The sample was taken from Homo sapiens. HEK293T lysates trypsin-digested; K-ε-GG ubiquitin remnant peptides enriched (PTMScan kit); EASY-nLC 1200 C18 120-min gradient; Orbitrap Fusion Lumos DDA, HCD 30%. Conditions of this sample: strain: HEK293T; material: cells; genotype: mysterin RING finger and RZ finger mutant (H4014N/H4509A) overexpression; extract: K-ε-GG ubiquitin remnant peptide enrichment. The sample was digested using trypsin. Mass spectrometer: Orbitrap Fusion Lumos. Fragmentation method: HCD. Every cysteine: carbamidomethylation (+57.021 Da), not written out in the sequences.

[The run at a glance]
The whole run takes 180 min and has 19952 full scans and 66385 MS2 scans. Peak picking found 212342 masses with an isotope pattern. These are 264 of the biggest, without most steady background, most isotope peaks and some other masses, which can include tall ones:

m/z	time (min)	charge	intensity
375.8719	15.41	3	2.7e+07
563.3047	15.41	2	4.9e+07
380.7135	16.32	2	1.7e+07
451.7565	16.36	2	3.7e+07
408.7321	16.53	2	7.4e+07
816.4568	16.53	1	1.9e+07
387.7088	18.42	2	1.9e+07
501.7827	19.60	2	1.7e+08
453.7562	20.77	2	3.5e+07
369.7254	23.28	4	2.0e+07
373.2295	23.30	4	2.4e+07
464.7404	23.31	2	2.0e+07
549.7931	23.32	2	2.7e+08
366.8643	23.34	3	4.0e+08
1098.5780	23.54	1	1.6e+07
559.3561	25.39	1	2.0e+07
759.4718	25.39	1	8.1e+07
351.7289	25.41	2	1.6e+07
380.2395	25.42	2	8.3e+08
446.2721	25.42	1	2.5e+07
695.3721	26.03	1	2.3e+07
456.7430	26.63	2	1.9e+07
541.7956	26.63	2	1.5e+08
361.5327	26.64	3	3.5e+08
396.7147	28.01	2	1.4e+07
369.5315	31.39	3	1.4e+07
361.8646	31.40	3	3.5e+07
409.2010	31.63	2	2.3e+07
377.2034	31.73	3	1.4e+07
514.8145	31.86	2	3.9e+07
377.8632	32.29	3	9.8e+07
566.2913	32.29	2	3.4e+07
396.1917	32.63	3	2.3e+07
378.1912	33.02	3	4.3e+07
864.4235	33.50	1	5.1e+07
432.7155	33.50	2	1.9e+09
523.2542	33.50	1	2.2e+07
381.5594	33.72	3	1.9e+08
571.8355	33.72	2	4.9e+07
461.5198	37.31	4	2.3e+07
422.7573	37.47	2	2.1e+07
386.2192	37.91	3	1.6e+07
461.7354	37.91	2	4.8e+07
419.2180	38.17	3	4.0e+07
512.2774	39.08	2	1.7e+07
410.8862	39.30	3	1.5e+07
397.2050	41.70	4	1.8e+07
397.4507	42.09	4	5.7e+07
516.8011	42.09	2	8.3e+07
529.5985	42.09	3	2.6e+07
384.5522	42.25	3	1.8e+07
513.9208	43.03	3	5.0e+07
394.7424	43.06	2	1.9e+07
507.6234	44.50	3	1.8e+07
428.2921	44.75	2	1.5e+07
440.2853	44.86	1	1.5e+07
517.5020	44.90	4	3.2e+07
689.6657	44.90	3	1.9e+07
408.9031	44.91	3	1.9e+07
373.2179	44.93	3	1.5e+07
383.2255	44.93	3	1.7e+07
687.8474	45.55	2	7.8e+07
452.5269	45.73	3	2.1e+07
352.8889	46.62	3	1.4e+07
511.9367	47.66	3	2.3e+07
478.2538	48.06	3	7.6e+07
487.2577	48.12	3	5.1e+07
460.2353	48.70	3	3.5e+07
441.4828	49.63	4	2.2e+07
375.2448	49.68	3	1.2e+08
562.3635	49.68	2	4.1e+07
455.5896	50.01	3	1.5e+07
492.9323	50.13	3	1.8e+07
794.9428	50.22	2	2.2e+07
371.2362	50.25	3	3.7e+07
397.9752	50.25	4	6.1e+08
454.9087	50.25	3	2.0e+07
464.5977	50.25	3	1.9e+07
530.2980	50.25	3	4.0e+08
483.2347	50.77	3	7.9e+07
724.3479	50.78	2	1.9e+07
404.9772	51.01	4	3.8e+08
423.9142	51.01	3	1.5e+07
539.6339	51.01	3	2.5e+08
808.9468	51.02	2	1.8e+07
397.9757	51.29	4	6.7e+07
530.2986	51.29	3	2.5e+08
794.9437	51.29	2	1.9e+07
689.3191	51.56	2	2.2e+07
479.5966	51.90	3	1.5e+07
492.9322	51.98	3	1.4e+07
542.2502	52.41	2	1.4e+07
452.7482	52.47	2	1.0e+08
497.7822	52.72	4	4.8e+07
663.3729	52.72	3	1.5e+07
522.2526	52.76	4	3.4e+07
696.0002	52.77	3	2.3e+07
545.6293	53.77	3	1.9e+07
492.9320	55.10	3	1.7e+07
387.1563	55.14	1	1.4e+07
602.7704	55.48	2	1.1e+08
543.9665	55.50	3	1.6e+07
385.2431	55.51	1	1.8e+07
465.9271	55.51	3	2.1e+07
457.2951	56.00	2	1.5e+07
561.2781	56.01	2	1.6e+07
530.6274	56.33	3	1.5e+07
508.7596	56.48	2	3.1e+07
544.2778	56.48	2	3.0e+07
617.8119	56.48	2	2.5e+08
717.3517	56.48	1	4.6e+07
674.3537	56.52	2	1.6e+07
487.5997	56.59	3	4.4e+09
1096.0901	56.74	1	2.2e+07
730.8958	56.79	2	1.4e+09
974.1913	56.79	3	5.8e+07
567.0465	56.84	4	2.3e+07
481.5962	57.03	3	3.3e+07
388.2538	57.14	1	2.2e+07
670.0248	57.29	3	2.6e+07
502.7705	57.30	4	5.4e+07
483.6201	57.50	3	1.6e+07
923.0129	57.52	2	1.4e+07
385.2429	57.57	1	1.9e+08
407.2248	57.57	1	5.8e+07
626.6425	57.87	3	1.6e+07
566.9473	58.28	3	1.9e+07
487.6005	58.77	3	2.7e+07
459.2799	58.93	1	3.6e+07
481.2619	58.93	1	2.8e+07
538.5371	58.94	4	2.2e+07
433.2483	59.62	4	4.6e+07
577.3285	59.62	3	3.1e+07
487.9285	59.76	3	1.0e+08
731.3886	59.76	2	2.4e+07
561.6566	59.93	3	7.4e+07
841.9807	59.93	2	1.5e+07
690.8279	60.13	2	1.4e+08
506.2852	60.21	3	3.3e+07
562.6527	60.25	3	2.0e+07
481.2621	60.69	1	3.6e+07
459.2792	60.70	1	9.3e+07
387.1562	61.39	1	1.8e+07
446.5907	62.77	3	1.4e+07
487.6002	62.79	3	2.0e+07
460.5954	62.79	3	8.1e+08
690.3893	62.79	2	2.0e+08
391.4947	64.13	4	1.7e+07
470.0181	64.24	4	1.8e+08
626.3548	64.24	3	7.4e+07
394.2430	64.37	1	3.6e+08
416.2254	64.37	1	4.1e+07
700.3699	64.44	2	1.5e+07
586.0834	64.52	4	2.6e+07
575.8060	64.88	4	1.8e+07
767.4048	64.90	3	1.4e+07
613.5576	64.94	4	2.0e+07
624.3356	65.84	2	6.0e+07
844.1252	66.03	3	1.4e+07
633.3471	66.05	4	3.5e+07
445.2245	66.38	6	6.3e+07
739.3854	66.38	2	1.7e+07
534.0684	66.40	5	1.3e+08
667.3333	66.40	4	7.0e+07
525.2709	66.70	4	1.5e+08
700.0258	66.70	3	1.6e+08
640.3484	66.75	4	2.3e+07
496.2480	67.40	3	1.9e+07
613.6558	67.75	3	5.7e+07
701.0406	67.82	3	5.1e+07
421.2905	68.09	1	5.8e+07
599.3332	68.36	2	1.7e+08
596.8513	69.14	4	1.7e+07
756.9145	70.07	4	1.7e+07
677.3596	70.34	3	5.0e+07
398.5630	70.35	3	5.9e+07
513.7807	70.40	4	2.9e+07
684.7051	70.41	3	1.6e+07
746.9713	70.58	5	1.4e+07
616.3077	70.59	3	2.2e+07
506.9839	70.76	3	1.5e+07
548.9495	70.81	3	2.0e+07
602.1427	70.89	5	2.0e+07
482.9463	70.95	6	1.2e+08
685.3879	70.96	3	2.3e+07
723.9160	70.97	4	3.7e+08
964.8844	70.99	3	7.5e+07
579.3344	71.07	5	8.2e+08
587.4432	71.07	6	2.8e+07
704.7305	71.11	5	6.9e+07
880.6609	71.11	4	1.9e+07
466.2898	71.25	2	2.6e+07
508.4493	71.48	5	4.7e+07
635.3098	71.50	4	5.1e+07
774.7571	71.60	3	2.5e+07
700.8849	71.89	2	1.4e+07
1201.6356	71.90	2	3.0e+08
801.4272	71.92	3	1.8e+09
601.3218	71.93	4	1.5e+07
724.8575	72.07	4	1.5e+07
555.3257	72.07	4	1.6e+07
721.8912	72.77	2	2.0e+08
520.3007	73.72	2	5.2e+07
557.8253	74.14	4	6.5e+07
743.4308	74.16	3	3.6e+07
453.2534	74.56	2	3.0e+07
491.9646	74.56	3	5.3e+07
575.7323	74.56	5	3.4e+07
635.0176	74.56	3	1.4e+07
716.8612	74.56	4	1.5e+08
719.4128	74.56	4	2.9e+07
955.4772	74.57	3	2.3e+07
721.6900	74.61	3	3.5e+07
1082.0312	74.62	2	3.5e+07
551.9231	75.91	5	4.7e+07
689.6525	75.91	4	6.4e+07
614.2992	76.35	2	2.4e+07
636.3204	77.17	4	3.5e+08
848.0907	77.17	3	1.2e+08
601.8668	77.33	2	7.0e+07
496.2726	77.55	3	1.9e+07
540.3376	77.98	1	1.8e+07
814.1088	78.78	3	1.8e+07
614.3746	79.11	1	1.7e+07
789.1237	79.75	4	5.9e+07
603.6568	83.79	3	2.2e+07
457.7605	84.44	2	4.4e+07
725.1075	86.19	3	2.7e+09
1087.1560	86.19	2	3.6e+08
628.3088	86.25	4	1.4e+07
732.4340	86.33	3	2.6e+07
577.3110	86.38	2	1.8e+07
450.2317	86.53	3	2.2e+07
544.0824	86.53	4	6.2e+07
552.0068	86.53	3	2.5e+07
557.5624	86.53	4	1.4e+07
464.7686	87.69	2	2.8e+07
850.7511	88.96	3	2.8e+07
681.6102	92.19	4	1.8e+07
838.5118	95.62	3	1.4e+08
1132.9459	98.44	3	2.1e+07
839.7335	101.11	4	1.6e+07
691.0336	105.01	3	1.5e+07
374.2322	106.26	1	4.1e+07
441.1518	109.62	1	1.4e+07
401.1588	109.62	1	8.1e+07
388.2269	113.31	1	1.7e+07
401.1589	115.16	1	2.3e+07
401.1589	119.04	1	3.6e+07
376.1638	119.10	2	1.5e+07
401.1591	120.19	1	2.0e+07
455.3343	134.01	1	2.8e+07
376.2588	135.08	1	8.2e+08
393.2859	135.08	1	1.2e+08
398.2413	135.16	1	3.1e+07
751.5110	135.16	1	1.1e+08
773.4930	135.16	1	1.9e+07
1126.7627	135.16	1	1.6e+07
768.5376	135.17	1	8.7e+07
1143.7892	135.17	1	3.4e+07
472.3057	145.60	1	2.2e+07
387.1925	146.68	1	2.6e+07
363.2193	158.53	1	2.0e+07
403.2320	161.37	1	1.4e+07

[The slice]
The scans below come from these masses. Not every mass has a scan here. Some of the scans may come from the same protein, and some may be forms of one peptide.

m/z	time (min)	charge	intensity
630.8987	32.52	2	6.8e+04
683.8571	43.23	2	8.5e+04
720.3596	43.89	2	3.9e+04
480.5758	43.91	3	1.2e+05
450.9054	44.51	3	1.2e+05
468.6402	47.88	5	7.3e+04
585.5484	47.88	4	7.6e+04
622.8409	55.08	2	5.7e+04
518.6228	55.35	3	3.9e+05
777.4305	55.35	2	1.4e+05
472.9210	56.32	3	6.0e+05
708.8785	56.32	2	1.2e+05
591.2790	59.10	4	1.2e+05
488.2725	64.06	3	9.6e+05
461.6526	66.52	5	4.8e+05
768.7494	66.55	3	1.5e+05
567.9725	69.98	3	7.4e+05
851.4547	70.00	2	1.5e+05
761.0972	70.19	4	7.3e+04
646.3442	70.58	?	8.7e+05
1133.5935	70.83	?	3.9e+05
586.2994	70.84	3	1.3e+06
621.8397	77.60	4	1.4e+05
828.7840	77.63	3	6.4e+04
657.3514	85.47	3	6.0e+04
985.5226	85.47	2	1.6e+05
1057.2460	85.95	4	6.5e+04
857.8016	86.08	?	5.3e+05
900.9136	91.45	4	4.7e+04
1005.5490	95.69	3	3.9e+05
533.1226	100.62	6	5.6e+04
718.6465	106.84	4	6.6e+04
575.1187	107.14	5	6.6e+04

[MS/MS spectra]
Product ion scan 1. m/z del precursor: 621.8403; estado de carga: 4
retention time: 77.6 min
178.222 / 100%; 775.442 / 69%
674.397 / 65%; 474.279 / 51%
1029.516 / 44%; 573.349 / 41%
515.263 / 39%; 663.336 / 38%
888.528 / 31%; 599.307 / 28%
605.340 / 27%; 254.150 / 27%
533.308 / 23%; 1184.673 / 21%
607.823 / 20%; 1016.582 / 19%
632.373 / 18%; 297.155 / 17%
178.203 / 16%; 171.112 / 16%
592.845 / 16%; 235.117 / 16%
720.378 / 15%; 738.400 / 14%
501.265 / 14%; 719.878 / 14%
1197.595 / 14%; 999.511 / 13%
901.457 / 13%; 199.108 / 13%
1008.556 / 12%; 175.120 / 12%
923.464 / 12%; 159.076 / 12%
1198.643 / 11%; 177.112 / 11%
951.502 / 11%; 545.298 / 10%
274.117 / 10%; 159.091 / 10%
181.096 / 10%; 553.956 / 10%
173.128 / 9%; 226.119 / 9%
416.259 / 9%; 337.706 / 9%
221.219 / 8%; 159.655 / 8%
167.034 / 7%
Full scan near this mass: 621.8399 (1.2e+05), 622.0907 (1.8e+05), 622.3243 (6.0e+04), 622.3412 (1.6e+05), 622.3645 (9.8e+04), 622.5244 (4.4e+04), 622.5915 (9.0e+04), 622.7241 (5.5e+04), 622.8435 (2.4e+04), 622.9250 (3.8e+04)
ID: ASLPTLGFTHFQPAQLTTVGK[+114.0429]R
Confidence: confident, 99%
Assigned peaks: 775.442 y6, 674.397 y5, 474.279 y3, 573.349 y4, 888.528 y7, 254.150 b3-18, 1184.673 y10, 1016.582 y8, 297.155 int(QPA), 592.845 y10^2, 738.400 y19^3, 175.120 y1, 159.076 b2, 1198.643 y21-17^2, 951.502 y16^2, 337.706 y5^2

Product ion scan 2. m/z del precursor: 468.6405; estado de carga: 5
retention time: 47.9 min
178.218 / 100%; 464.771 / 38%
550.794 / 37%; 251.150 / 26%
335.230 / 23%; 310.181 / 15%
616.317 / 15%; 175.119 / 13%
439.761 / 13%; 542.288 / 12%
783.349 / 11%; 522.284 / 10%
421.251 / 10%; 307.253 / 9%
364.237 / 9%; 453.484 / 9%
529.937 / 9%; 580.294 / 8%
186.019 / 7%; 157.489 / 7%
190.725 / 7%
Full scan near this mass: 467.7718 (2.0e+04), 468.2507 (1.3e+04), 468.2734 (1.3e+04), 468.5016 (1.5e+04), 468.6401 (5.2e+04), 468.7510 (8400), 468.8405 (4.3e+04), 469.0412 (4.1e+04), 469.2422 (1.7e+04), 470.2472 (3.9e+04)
ID: LHLAK[+114.0429]VGDCMGDSGDKPLRR
Confidence: fairly confident, 90%
Assigned peaks: 464.771 y8^2, 550.794 y10^2, 251.150 b2, 335.230 y5^2, 310.181 y8^3, 616.317 y11^2, 175.119 y1, 522.284 y9^2, 421.251 y7^2, 364.237 b3

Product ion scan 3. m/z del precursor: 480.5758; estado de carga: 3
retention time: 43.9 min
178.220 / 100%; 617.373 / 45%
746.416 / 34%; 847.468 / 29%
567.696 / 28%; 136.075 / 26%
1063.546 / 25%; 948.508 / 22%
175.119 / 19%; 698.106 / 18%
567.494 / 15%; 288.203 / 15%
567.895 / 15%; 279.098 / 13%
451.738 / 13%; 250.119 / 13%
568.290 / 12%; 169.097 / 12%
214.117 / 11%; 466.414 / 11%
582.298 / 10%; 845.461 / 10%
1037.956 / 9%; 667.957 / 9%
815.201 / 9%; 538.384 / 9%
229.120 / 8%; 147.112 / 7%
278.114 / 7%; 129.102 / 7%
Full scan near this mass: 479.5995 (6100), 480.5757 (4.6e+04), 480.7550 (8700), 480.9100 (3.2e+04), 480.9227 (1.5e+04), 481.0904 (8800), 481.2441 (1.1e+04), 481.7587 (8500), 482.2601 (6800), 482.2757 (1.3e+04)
ID: VNYDTTESK[+114.0429]LR
Confidence: confident, 99%
Assigned peaks: 617.373 y4, 746.416 y5, 847.468 y6, 136.075 imm Y, 1063.546 y8, 948.508 y7, 175.119 y1, 288.203 y2, 279.098 int(YD), 250.119 int(NY-28), 214.117 b2, 278.114 int(NY)

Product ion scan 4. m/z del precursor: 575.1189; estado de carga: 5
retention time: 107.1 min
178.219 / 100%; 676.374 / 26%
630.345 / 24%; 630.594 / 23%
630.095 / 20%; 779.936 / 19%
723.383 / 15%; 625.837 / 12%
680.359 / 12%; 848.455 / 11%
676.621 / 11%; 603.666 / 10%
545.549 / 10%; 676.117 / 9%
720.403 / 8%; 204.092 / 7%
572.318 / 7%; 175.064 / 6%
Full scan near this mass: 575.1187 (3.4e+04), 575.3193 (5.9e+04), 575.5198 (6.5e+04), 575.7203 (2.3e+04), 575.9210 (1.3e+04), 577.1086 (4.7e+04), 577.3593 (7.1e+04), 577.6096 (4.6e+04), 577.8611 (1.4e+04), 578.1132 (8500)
ID: GLALHDILTEIHLFVHRVDFPSSVR
Confidence: fairly confident, 90%
Assigned peaks: 723.383 y12^2, 680.359 y17^3, 848.455 y14^2, 603.666 y15^3, 720.403 b7

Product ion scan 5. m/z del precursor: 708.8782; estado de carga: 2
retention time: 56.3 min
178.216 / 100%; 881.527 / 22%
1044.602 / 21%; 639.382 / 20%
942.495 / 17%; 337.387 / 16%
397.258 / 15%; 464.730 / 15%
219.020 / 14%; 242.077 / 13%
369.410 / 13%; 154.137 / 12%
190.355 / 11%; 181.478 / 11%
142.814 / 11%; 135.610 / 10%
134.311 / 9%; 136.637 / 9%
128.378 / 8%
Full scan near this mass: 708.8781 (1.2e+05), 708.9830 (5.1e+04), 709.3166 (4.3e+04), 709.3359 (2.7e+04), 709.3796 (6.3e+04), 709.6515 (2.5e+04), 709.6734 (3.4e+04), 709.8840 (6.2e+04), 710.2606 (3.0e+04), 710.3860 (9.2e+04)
ID: DSGLYK[+114.0429]ELLHK
Confidence: fairly confident, 90%
Assigned peaks: 881.527 y6, 1044.602 y7, 639.382 y5, 397.258 y3, 242.077 b3-18

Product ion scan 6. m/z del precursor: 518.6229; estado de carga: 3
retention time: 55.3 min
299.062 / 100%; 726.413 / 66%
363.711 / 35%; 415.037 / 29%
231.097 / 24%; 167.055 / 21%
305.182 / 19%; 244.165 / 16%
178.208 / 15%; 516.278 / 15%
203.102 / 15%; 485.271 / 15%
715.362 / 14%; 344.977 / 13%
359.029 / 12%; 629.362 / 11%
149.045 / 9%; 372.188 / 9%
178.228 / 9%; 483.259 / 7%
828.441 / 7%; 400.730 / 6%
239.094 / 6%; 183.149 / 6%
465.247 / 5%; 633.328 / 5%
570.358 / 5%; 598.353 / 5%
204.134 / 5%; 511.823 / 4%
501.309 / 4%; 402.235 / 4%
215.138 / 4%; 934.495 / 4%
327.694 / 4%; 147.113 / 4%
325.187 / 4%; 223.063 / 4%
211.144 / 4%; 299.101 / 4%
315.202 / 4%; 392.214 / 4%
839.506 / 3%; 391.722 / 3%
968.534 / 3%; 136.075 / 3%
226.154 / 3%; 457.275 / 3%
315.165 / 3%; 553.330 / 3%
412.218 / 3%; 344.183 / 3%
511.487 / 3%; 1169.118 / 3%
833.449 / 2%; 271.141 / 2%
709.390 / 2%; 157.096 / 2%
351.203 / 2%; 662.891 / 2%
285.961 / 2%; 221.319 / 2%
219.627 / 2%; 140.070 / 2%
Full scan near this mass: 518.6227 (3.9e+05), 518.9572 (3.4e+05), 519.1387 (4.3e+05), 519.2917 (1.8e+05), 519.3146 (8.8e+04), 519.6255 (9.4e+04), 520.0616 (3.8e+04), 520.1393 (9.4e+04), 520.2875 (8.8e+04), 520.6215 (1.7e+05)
ID: TELK[+114.0429]EIPLNSAPK
Confidence: confident, 99%
Assigned peaks: 726.413 y7, 363.711 y7^2, 231.097 b2, 244.165 y2, 516.278 y5, 203.102 a2, 485.271 int(ELK[+114.0429]), 715.362 b5, 629.362 y6, 483.259 int(PLNSA), 828.441 b6, 598.353 int(LK[+114.0429]EI), 402.235 y4, 147.113 y1, 325.187 int(PLN), 315.202 y3, 839.506 y8, 968.534 y9, 226.154 y2-18, 315.165 int(LNS), 412.218 int(PLNS), 344.183 b3, 709.390 y7-17

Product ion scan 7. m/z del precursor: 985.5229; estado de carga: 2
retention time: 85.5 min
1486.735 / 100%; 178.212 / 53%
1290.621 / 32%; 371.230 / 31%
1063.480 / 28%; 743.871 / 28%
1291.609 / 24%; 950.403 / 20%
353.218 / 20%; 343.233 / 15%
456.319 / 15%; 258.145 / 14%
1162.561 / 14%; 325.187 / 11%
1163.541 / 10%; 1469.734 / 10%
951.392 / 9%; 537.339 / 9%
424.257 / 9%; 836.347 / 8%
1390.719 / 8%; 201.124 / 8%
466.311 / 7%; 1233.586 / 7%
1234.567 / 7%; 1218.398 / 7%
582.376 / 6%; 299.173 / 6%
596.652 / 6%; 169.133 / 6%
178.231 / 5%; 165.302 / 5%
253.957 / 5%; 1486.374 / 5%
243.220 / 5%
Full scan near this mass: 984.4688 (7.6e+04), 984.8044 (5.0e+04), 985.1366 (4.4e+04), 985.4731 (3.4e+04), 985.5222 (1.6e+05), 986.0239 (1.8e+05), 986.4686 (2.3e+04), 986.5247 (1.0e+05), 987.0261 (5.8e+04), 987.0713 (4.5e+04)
ID: ISLGLPVGAVINCADNTGAK
Confidence: fairly confident, 90%
Assigned peaks: 1486.735 y15, 1290.621 y13, 371.230 b4, 1063.480 y10, 743.871 y15^2, 950.403 y9, 353.218 b4-18, 343.233 a4, 258.145 y3-17, 1162.561 y11, 325.187 int(PVGA), 1469.734 y15-17, 537.339 int(PVGAVI), 424.257 int(PVGAV), 836.347 y8, 201.124 b2, 466.311 b5-18, 1233.586 y12

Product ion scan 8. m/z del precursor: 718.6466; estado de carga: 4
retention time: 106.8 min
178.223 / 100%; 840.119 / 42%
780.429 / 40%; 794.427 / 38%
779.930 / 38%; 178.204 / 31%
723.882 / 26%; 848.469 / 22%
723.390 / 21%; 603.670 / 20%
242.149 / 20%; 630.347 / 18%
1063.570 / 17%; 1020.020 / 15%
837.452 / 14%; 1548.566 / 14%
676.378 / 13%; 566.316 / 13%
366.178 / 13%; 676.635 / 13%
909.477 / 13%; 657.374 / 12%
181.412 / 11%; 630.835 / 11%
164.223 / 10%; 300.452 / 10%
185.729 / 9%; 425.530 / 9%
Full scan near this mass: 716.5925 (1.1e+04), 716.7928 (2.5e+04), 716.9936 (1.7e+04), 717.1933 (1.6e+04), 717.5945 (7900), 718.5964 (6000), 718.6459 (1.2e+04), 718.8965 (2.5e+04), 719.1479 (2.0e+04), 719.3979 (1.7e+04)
Same neutral mass as scan 4, in a different charge state and at about the same time. Shared peaks include that scan's y12^2, y14^2 and y15^3.
ID: GLALHDILTEIHLFVHRVDFPSSVR
Confidence: tentative, 60%
Assigned peaks: 780.429 y13^2+i, 779.930 y13^2, 848.469 y14^2, 723.390 y12^2, 603.670 y15^3, 242.149 b3, 1063.570 b10, 366.178 int(LHD), 657.374 b12^2

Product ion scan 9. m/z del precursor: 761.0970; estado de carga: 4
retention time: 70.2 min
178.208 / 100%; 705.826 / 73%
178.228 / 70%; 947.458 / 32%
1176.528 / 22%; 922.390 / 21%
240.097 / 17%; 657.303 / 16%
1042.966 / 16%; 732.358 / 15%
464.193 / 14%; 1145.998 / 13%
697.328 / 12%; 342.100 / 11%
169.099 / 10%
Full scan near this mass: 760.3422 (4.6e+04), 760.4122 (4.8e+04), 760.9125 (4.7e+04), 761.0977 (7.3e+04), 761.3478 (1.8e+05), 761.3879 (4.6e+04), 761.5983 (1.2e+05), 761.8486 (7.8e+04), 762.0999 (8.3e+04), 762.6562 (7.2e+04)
ID: QQEVETELK[+114.0429]MWDPHNDPNAQGDAFK
Confidence: tentative, 60%
Assigned peaks: 705.826 y13^2, 947.458 y9, 1176.528 y11, 240.097 b2-17, 657.303 y12^2, 1042.966 y17^2, 464.193 int(DPHN)

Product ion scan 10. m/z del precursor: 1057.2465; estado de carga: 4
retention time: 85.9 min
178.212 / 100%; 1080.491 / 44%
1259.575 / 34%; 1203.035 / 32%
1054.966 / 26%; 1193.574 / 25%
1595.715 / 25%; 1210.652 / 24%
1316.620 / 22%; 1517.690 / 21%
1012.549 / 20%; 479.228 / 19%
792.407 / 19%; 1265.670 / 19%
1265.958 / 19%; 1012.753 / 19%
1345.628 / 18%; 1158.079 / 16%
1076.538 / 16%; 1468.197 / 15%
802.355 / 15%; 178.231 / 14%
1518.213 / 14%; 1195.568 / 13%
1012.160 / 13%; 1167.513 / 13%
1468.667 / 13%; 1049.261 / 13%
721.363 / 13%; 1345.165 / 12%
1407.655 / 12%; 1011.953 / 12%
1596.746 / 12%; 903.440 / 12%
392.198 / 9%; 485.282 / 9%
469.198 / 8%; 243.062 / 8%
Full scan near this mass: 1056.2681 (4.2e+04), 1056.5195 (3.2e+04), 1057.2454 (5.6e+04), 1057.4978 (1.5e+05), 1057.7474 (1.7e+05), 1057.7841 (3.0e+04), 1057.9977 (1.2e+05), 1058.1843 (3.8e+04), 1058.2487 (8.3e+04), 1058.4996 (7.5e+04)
ID: AIVDCGFEHPSEVQHECIPQAILGMDVLCQAK[+114.0429]SGMGK
Confidence: fairly confident, 90%
Assigned peaks: 1080.491 y9, 1259.575 b22^2, 1203.035 b21^2, 1054.966 b18^2, 1193.574 y10, 1595.715 y14, 479.228 y5, 792.407 y7, 802.355 b21^3, 1167.513 b20^2, 721.363 y6, 1407.655 y12, 903.440 y8-17, 392.198 y4

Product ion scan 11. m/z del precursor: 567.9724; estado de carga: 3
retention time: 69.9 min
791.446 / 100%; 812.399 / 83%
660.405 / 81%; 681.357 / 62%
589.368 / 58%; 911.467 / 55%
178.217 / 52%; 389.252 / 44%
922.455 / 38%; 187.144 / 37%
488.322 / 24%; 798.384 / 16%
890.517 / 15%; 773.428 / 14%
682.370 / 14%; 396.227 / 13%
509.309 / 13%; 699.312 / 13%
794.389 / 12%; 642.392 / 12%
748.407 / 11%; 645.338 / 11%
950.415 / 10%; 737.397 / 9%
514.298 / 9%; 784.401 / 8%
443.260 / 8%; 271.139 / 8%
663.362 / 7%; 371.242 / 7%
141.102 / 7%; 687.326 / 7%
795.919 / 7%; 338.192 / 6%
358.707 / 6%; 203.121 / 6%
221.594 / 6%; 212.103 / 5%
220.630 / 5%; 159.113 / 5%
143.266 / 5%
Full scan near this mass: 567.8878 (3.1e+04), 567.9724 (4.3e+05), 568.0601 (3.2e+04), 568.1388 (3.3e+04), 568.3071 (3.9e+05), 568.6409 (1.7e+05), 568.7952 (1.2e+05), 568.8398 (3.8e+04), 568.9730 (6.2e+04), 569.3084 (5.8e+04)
ID: LPAAGVGDMVMATVK[+114.0429]K
Confidence: fairly confident, 95%
Other contenders: LPAAGVGDMVMATVKK[+114.0429] [doubtful, 5%]
The doubt is over which residue is modified.
Assigned peaks (top candidate): 791.446 y6, 812.399 b9, 660.405 y5, 681.357 b8, 589.368 y4, 911.467 b10, 389.252 y2, 488.322 y3, 890.517 y7, 773.428 y6-18, 396.227 y6^2, 509.309 b6, 794.389 b9-18, 642.392 y5-18, 514.298 int(ATVK[+114.0429]), 784.401 a9, 443.260 int(TVK[+114.0429]), 371.242 y2-18

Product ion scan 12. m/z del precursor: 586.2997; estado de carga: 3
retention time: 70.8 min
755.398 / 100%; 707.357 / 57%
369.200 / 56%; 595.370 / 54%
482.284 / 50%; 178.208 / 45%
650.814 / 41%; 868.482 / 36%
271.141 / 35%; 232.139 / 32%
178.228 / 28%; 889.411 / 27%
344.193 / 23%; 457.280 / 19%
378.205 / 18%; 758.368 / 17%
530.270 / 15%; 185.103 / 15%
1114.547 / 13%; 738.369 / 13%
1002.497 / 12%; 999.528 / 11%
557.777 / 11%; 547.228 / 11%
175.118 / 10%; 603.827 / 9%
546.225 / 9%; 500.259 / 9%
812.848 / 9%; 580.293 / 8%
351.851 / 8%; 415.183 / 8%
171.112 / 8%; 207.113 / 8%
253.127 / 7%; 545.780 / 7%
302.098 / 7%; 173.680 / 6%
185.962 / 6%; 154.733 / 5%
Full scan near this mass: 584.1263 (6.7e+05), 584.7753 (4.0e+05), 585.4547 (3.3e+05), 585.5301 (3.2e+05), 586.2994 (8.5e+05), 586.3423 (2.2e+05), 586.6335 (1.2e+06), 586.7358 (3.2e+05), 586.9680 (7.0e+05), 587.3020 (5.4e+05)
ID: TK[+114.0429]LGEDMLCLLHGR
Confidence: confident, 99%
Assigned peaks: 755.398 y6, 707.357 y12^2, 369.200 y3, 595.370 y5, 482.284 y4, 650.814 y11^2, 868.482 y7, 232.139 y2, 889.411 b7, 344.193 b2, 457.280 b3, 378.205 y6^2, 758.368 b6, 185.103 y3^2, 1114.547 y9, 738.369 y6-17, 1002.497 b8, 999.528 y8, 557.777 y9^2, 175.118 y1, 500.259 y8^2, 580.293 precursor-18^3, 415.183 int(LGED), 171.112 int(LG), 302.098 int(GED)

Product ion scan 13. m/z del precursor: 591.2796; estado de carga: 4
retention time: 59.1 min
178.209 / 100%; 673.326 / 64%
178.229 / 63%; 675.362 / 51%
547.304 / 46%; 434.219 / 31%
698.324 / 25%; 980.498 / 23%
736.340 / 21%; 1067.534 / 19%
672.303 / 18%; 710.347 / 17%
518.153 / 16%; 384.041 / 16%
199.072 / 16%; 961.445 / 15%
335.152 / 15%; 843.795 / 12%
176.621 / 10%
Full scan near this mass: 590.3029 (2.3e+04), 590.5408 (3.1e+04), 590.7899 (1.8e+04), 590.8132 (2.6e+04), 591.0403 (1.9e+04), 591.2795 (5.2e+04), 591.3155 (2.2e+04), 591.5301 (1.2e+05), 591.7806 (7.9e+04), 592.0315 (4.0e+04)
ID: DTQPPDGKSK[+114.0429]DCMLQIVCR
Confidence: tentative, 45%
Other contenders: DTQPPDGK[+114.0429]SKDCMLQIVCR [tentative, 45%]
The doubt is over which residue is modified.
Assigned peaks (top candidate): 673.326 y16^3, 675.362 y5, 547.304 y4, 434.219 y3, 199.072 b2-18, 335.152 y2

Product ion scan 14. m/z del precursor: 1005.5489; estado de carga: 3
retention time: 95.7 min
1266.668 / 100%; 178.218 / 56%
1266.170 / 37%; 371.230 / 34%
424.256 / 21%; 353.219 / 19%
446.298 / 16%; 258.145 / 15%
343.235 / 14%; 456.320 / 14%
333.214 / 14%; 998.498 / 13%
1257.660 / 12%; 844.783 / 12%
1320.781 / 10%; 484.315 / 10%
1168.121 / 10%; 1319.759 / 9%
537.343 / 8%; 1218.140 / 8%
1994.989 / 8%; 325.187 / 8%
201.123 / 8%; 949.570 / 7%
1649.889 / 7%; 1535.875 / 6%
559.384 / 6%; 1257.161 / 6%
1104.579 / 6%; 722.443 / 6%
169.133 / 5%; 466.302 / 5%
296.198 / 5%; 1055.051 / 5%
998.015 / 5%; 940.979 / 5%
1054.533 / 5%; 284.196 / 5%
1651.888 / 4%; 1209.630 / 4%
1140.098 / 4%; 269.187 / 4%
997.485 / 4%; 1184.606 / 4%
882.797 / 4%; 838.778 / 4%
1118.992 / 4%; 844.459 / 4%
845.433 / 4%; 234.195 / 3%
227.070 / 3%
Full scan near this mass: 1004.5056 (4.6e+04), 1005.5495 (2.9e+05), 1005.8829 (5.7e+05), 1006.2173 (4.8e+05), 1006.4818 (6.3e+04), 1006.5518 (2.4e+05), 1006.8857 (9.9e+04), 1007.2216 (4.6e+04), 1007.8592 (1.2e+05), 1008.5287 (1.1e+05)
Against scan 7, the neutral mass is about 1044.59 Da heavier. Recurring here: scan 7's b2 and b4. Moved by the same mass, divided by the ion's charge: scan 7's y9 to 1994.989 (y17 here), y15^2 to 1266.170 (y23^2 here).
ID: ISLGLPVGAVINCADNTGAK[+114.0429]NLYIISVK
Confidence: confident, 99%
Assigned peaks: 1266.668 y23^2+i, 1266.170 y23^2, 371.230 b4, 424.256 int(PVGAV), 353.219 b4-18, 446.298 y4, 258.145 int(SLG), 343.235 a4, 456.320 a5, 333.214 y3, 1257.660 y23-17^2, 484.315 b5, 1168.121 y21^2, 1319.759 y11, 537.343 int(PVGAVI), 1994.989 y17, 325.187 int(PVGA), 201.123 b2, 949.570 y8, 1649.889 y14, 559.384 y5, 1257.161 y23-18^2, 722.443 y6, 466.302 b5-18, 296.198 b3-18, 998.015 y17^2, 940.979 y16^2, 1054.533 y18^2, 284.196 int(LGL)

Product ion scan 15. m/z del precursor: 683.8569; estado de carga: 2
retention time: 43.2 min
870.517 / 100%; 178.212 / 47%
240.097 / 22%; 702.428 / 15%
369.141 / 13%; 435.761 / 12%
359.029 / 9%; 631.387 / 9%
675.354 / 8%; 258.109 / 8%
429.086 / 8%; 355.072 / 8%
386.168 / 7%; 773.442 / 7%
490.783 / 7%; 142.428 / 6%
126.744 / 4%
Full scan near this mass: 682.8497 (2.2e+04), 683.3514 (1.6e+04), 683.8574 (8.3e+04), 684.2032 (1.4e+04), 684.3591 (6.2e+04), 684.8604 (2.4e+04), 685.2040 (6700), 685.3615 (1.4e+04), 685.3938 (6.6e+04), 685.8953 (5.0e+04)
ID: [-17.0265]-QQEQPAATK[+114.0429]IR
Confidence: confident, 99%
Assigned peaks: 870.517 y7, 240.097 b2, 702.428 y5, 369.141 b3, 435.761 y7^2, 631.387 y4, 675.354 precursor-17^2, 258.109 int(QE), 386.168 int(QEQ), 490.783 y8-18^2

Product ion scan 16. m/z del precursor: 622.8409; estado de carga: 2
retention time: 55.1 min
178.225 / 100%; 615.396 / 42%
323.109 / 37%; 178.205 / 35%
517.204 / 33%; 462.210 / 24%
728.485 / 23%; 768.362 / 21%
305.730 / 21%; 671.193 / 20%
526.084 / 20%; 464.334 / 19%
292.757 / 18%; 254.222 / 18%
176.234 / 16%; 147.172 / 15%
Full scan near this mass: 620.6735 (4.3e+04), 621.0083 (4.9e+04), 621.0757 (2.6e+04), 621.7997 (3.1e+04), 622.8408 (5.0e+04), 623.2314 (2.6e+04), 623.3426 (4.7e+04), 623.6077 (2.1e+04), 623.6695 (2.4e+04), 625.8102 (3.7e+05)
ID: [-17.0265]-QGYGQIK[+114.0429]VVR
Confidence: tentative, 60%
Assigned peaks: 615.396 y4, 517.204 b5, 728.485 y5

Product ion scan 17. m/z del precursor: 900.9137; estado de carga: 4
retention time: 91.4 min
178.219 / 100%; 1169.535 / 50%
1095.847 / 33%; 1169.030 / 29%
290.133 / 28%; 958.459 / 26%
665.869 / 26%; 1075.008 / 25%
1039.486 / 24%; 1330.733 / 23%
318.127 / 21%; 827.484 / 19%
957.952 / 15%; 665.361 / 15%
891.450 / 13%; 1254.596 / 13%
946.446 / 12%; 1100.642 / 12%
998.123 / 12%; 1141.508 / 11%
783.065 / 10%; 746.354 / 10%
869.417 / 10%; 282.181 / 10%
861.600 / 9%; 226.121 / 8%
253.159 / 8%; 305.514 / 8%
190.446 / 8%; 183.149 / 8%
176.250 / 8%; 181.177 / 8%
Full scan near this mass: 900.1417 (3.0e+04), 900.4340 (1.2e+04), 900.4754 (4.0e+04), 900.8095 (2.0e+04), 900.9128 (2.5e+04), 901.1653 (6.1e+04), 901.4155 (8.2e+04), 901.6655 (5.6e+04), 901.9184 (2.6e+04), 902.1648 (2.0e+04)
ID: MWPLAFGSGM[+15.9949]GLGMAYSNCQHDFQAPYLLHGK
Confidence: tentative, 55%
Assigned peaks: 1169.535 y20^2+i, 1169.030 y20^2, 290.133 a2, 958.459 y16^2+i, 1075.008 y18^2, 1039.486 y17^2, 318.127 b2, 827.484 y7, 957.952 y16^2, 282.181 int(PLA)

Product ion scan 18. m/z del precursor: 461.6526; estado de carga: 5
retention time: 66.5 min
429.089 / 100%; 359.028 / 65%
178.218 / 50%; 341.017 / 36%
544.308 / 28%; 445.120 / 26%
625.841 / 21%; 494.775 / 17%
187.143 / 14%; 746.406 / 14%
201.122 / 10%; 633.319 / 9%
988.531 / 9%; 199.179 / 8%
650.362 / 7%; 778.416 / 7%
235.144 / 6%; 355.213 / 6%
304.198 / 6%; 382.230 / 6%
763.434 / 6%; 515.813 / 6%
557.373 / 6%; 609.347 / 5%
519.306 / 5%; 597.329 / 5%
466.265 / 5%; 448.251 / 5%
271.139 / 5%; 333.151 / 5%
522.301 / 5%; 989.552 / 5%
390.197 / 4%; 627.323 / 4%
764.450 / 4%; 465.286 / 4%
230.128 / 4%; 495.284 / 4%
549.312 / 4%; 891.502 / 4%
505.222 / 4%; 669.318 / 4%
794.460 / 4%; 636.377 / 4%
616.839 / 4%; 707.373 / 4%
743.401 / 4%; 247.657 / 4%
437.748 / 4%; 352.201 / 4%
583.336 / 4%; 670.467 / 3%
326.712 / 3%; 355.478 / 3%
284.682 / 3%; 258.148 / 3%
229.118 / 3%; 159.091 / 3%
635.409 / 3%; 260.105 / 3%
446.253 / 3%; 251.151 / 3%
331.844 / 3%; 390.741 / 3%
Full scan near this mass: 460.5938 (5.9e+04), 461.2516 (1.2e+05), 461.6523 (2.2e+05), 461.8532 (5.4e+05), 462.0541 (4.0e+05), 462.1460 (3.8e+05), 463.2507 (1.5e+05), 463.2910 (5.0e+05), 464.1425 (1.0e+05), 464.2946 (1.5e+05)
ID: LTLHGLQQYYVK[+114.0429]LKDNEK
Confidence: confident, 99%
Assigned peaks: 544.308 y8^2, 625.841 y9^2, 494.775 y7^2, 187.143 a2, 746.406 y6, 633.319 y5, 988.531 y7, 382.230 b7^2, 763.434 b7, 522.301 b5, 390.197 y3, 465.286 b4, 891.502 b8, 505.222 y4, 616.839 y9-18^2, 707.373 y10^2, 437.748 b8-17^2, 258.148 y2-18, 446.253 b8^2

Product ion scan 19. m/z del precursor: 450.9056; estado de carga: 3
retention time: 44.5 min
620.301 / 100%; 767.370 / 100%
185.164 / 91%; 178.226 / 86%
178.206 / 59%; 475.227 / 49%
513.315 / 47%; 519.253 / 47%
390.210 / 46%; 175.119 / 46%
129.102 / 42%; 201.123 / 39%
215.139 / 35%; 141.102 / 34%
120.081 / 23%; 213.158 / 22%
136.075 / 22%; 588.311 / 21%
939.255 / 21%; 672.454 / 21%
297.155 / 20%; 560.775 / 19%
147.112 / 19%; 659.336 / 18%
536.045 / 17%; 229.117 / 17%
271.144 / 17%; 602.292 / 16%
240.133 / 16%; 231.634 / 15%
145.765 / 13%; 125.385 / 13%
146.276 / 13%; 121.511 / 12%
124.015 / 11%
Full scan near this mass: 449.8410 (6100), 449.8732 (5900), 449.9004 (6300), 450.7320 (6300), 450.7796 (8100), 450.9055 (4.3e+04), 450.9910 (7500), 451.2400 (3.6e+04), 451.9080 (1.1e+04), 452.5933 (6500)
ID: VIEK[+114.0429]FTENTR
Confidence: confident, 99%
Assigned peaks: 620.301 y5, 767.370 y6, 185.164 a2, 519.253 y4, 390.210 y3, 175.119 y1, 120.081 imm F, 213.158 b2, 560.775 y8-18^2, 602.292 y5-18

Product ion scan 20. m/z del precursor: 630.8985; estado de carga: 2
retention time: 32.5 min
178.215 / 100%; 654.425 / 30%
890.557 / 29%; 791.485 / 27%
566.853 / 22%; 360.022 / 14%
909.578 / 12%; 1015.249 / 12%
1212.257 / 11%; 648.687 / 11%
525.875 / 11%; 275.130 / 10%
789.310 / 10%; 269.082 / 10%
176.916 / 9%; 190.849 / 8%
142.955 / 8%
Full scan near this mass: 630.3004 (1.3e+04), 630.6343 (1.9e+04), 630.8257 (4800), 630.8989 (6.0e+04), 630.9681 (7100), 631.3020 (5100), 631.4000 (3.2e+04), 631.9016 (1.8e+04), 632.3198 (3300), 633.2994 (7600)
ID: KK[+114.0429]VHPAVVIR
Confidence: leaning, 70%
Other contenders: K[+114.0429]KVHPAVVIR [doubtful, 20%]
The doubt is over which residue is modified.
Assigned peaks (top candidate): 654.425 y6, 890.557 y8, 791.485 y7, 566.853 y9^2

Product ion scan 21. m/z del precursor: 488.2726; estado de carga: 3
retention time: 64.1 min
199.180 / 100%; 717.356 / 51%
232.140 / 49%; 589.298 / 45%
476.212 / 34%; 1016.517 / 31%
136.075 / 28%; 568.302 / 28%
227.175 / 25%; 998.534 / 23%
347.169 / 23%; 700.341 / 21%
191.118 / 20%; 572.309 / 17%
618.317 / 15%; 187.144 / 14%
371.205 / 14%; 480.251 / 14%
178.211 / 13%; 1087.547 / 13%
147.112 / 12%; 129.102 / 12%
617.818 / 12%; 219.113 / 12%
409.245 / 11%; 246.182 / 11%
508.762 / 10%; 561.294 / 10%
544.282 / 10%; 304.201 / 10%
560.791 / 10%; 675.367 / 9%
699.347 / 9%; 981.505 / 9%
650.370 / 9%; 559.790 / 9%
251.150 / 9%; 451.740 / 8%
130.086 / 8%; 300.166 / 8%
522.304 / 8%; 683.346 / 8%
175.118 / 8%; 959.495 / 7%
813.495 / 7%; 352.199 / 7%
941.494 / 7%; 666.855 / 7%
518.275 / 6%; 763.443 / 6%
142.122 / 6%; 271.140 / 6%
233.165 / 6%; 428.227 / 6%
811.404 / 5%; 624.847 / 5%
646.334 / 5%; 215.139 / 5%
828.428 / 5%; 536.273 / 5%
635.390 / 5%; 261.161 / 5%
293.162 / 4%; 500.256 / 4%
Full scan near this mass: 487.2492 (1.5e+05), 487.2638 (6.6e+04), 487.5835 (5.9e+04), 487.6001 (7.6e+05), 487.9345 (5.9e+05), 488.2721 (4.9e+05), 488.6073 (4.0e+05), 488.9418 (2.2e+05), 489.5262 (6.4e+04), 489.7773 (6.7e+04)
ID: LTLHGLQQYYVK
Confidence: confident, 99%
Assigned peaks: 136.075 imm Y, 568.302 y9^2, 998.534 y8, 572.309 y4, 187.144 a2, 147.112 y1, 129.102 y1-18, 409.245 y3, 246.182 y2, 675.367 y11^2, 981.505 y8-17, 559.790 y9-17^2, 130.086 y1-17, 522.304 b5, 683.346 y5-17, 352.199 int(TLH), 666.855 y11-17^2, 763.443 b7, 811.404 y6-17, 624.847 y10^2, 215.139 b2, 828.428 y6, 635.390 b6

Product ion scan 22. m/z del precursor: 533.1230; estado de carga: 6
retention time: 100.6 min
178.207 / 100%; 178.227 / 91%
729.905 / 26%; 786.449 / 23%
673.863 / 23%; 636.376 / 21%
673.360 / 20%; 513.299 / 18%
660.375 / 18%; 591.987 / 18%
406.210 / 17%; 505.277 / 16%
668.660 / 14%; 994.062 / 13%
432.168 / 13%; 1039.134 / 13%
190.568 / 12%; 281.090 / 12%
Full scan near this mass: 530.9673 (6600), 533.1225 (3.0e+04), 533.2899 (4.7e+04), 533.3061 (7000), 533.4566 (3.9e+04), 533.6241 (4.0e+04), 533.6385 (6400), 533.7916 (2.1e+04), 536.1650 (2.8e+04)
ID: KVDAVFVGTGDLFAAMLLAWTHKHPNNLK
Confidence: tentative, 60%
Assigned peaks: 729.905 y12^2, 786.449 y13^2, 673.863 y11^2+i, 673.360 y11^2, 513.299 b5, 660.375 b6, 591.987 y15^3

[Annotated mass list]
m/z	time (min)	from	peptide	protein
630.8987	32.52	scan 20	KK[+114.0429]VHPAVVIR (site uncertain)	RPL23
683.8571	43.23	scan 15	[-17.0265]-QQEQPAATK[+114.0429]IR	RFC5
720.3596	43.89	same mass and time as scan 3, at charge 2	VNYDTTESK[+114.0429]LR	SNRNP70
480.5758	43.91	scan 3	VNYDTTESK[+114.0429]LR	SNRNP70
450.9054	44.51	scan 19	VIEK[+114.0429]FTENTR	RFC5
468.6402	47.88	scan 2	LHLAK[+114.0429]VGDCMGDSGDKPLRR	SLC20A1
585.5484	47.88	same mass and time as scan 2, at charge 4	LHLAK[+114.0429]VGDCMGDSGDKPLRR	SLC20A1
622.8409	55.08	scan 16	[-17.0265]-QGYGQIK[+114.0429]VVR (uncertain)	ITPRIP, if the peptide is right
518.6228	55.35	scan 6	TELK[+114.0429]EIPLNSAPK	SYS1
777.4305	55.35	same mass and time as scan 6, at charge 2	TELK[+114.0429]EIPLNSAPK	SYS1
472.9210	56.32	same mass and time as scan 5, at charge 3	DSGLYK[+114.0429]ELLHK	SLC20A1
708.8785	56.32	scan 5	DSGLYK[+114.0429]ELLHK	SLC20A1
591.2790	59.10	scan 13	DTQPPDGKSK[+114.0429]DCMLQIVCR (site uncertain)	PLEKHB2
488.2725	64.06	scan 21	LTLHGLQQYYVK	DDX39B (or a close relative)
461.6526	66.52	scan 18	LTLHGLQQYYVK[+114.0429]LKDNEK	DDX39B
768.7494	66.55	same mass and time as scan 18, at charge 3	LTLHGLQQYYVK[+114.0429]LKDNEK	DDX39B
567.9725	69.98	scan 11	LPAAGVGDMVMATVK[+114.0429]K (site uncertain)	RPL23
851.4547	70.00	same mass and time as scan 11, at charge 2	LPAAGVGDMVMATVK[+114.0429]K (site uncertain)	RPL23
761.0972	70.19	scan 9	QQEVETELK[+114.0429]MWDPHNDPNAQGDAFK (uncertain)	SNRNP70, if the peptide is right
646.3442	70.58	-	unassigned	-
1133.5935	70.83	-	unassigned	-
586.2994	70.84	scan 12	TK[+114.0429]LGEDMLCLLHGR	ITPRIP
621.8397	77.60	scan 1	ASLPTLGFTHFQPAQLTTVGK[+114.0429]R	ADSL
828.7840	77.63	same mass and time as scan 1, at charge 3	ASLPTLGFTHFQPAQLTTVGK[+114.0429]R	ADSL
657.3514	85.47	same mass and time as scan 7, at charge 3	ISLGLPVGAVINCADNTGAK	RPL23
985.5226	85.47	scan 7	ISLGLPVGAVINCADNTGAK	RPL23
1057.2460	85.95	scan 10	AIVDCGFEHPSEVQHECIPQAILGMDVLCQAK[+114.0429]SGMGK	DDX39B (or a close relative)
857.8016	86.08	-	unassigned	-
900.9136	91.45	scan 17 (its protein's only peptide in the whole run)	MWPLAFGSGM[+15.9949]GLGMAYSNCQHDFQAPYLLHGK (uncertain)	MICOS10, if the peptide is right (rests on one peptide)
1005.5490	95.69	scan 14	ISLGLPVGAVINCADNTGAK[+114.0429]NLYIISVK	RPL23
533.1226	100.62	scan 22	KVDAVFVGTGDLFAAMLLAWTHKHPNNLK (uncertain)	PDXK, if the peptide is right
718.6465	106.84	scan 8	GLALHDILTEIHLFVHRVDFPSSVR (uncertain)	RFC5, if the peptide is right
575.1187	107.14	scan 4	GLALHDILTEIHLFVHRVDFPSSVR	RFC5

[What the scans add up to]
- Scans 2 and 5: 2 peptides of Sodium-dependent phosphate transporter 1 (SLC20A1, Q8WUM9). These scans cover residues 384-414 of its 679 residues.
- Scans 4, 15 and 19: 3 peptides of Replication factor C subunit 5 (RFC5, P40937). These scans cover residues 8-18, 141-150 and 274-298 of its 340 residues. Scan 8 may belong here too.
- Scans 7, 11, 14 and 20: 4 peptides of Large ribosomal subunit protein uL14 (RPL23, P62829). These scans cover residues 16-43, 52-67 and 74-83 of its 140 residues.
- Scans 10, 18 and 21: 3 peptides of Spliceosome RNA helicase DDX39B (DDX39B, Q13838). These scans cover residues 59-95 and 257-274 of its 428 residues. 2 of the peptides could also come from a close relative.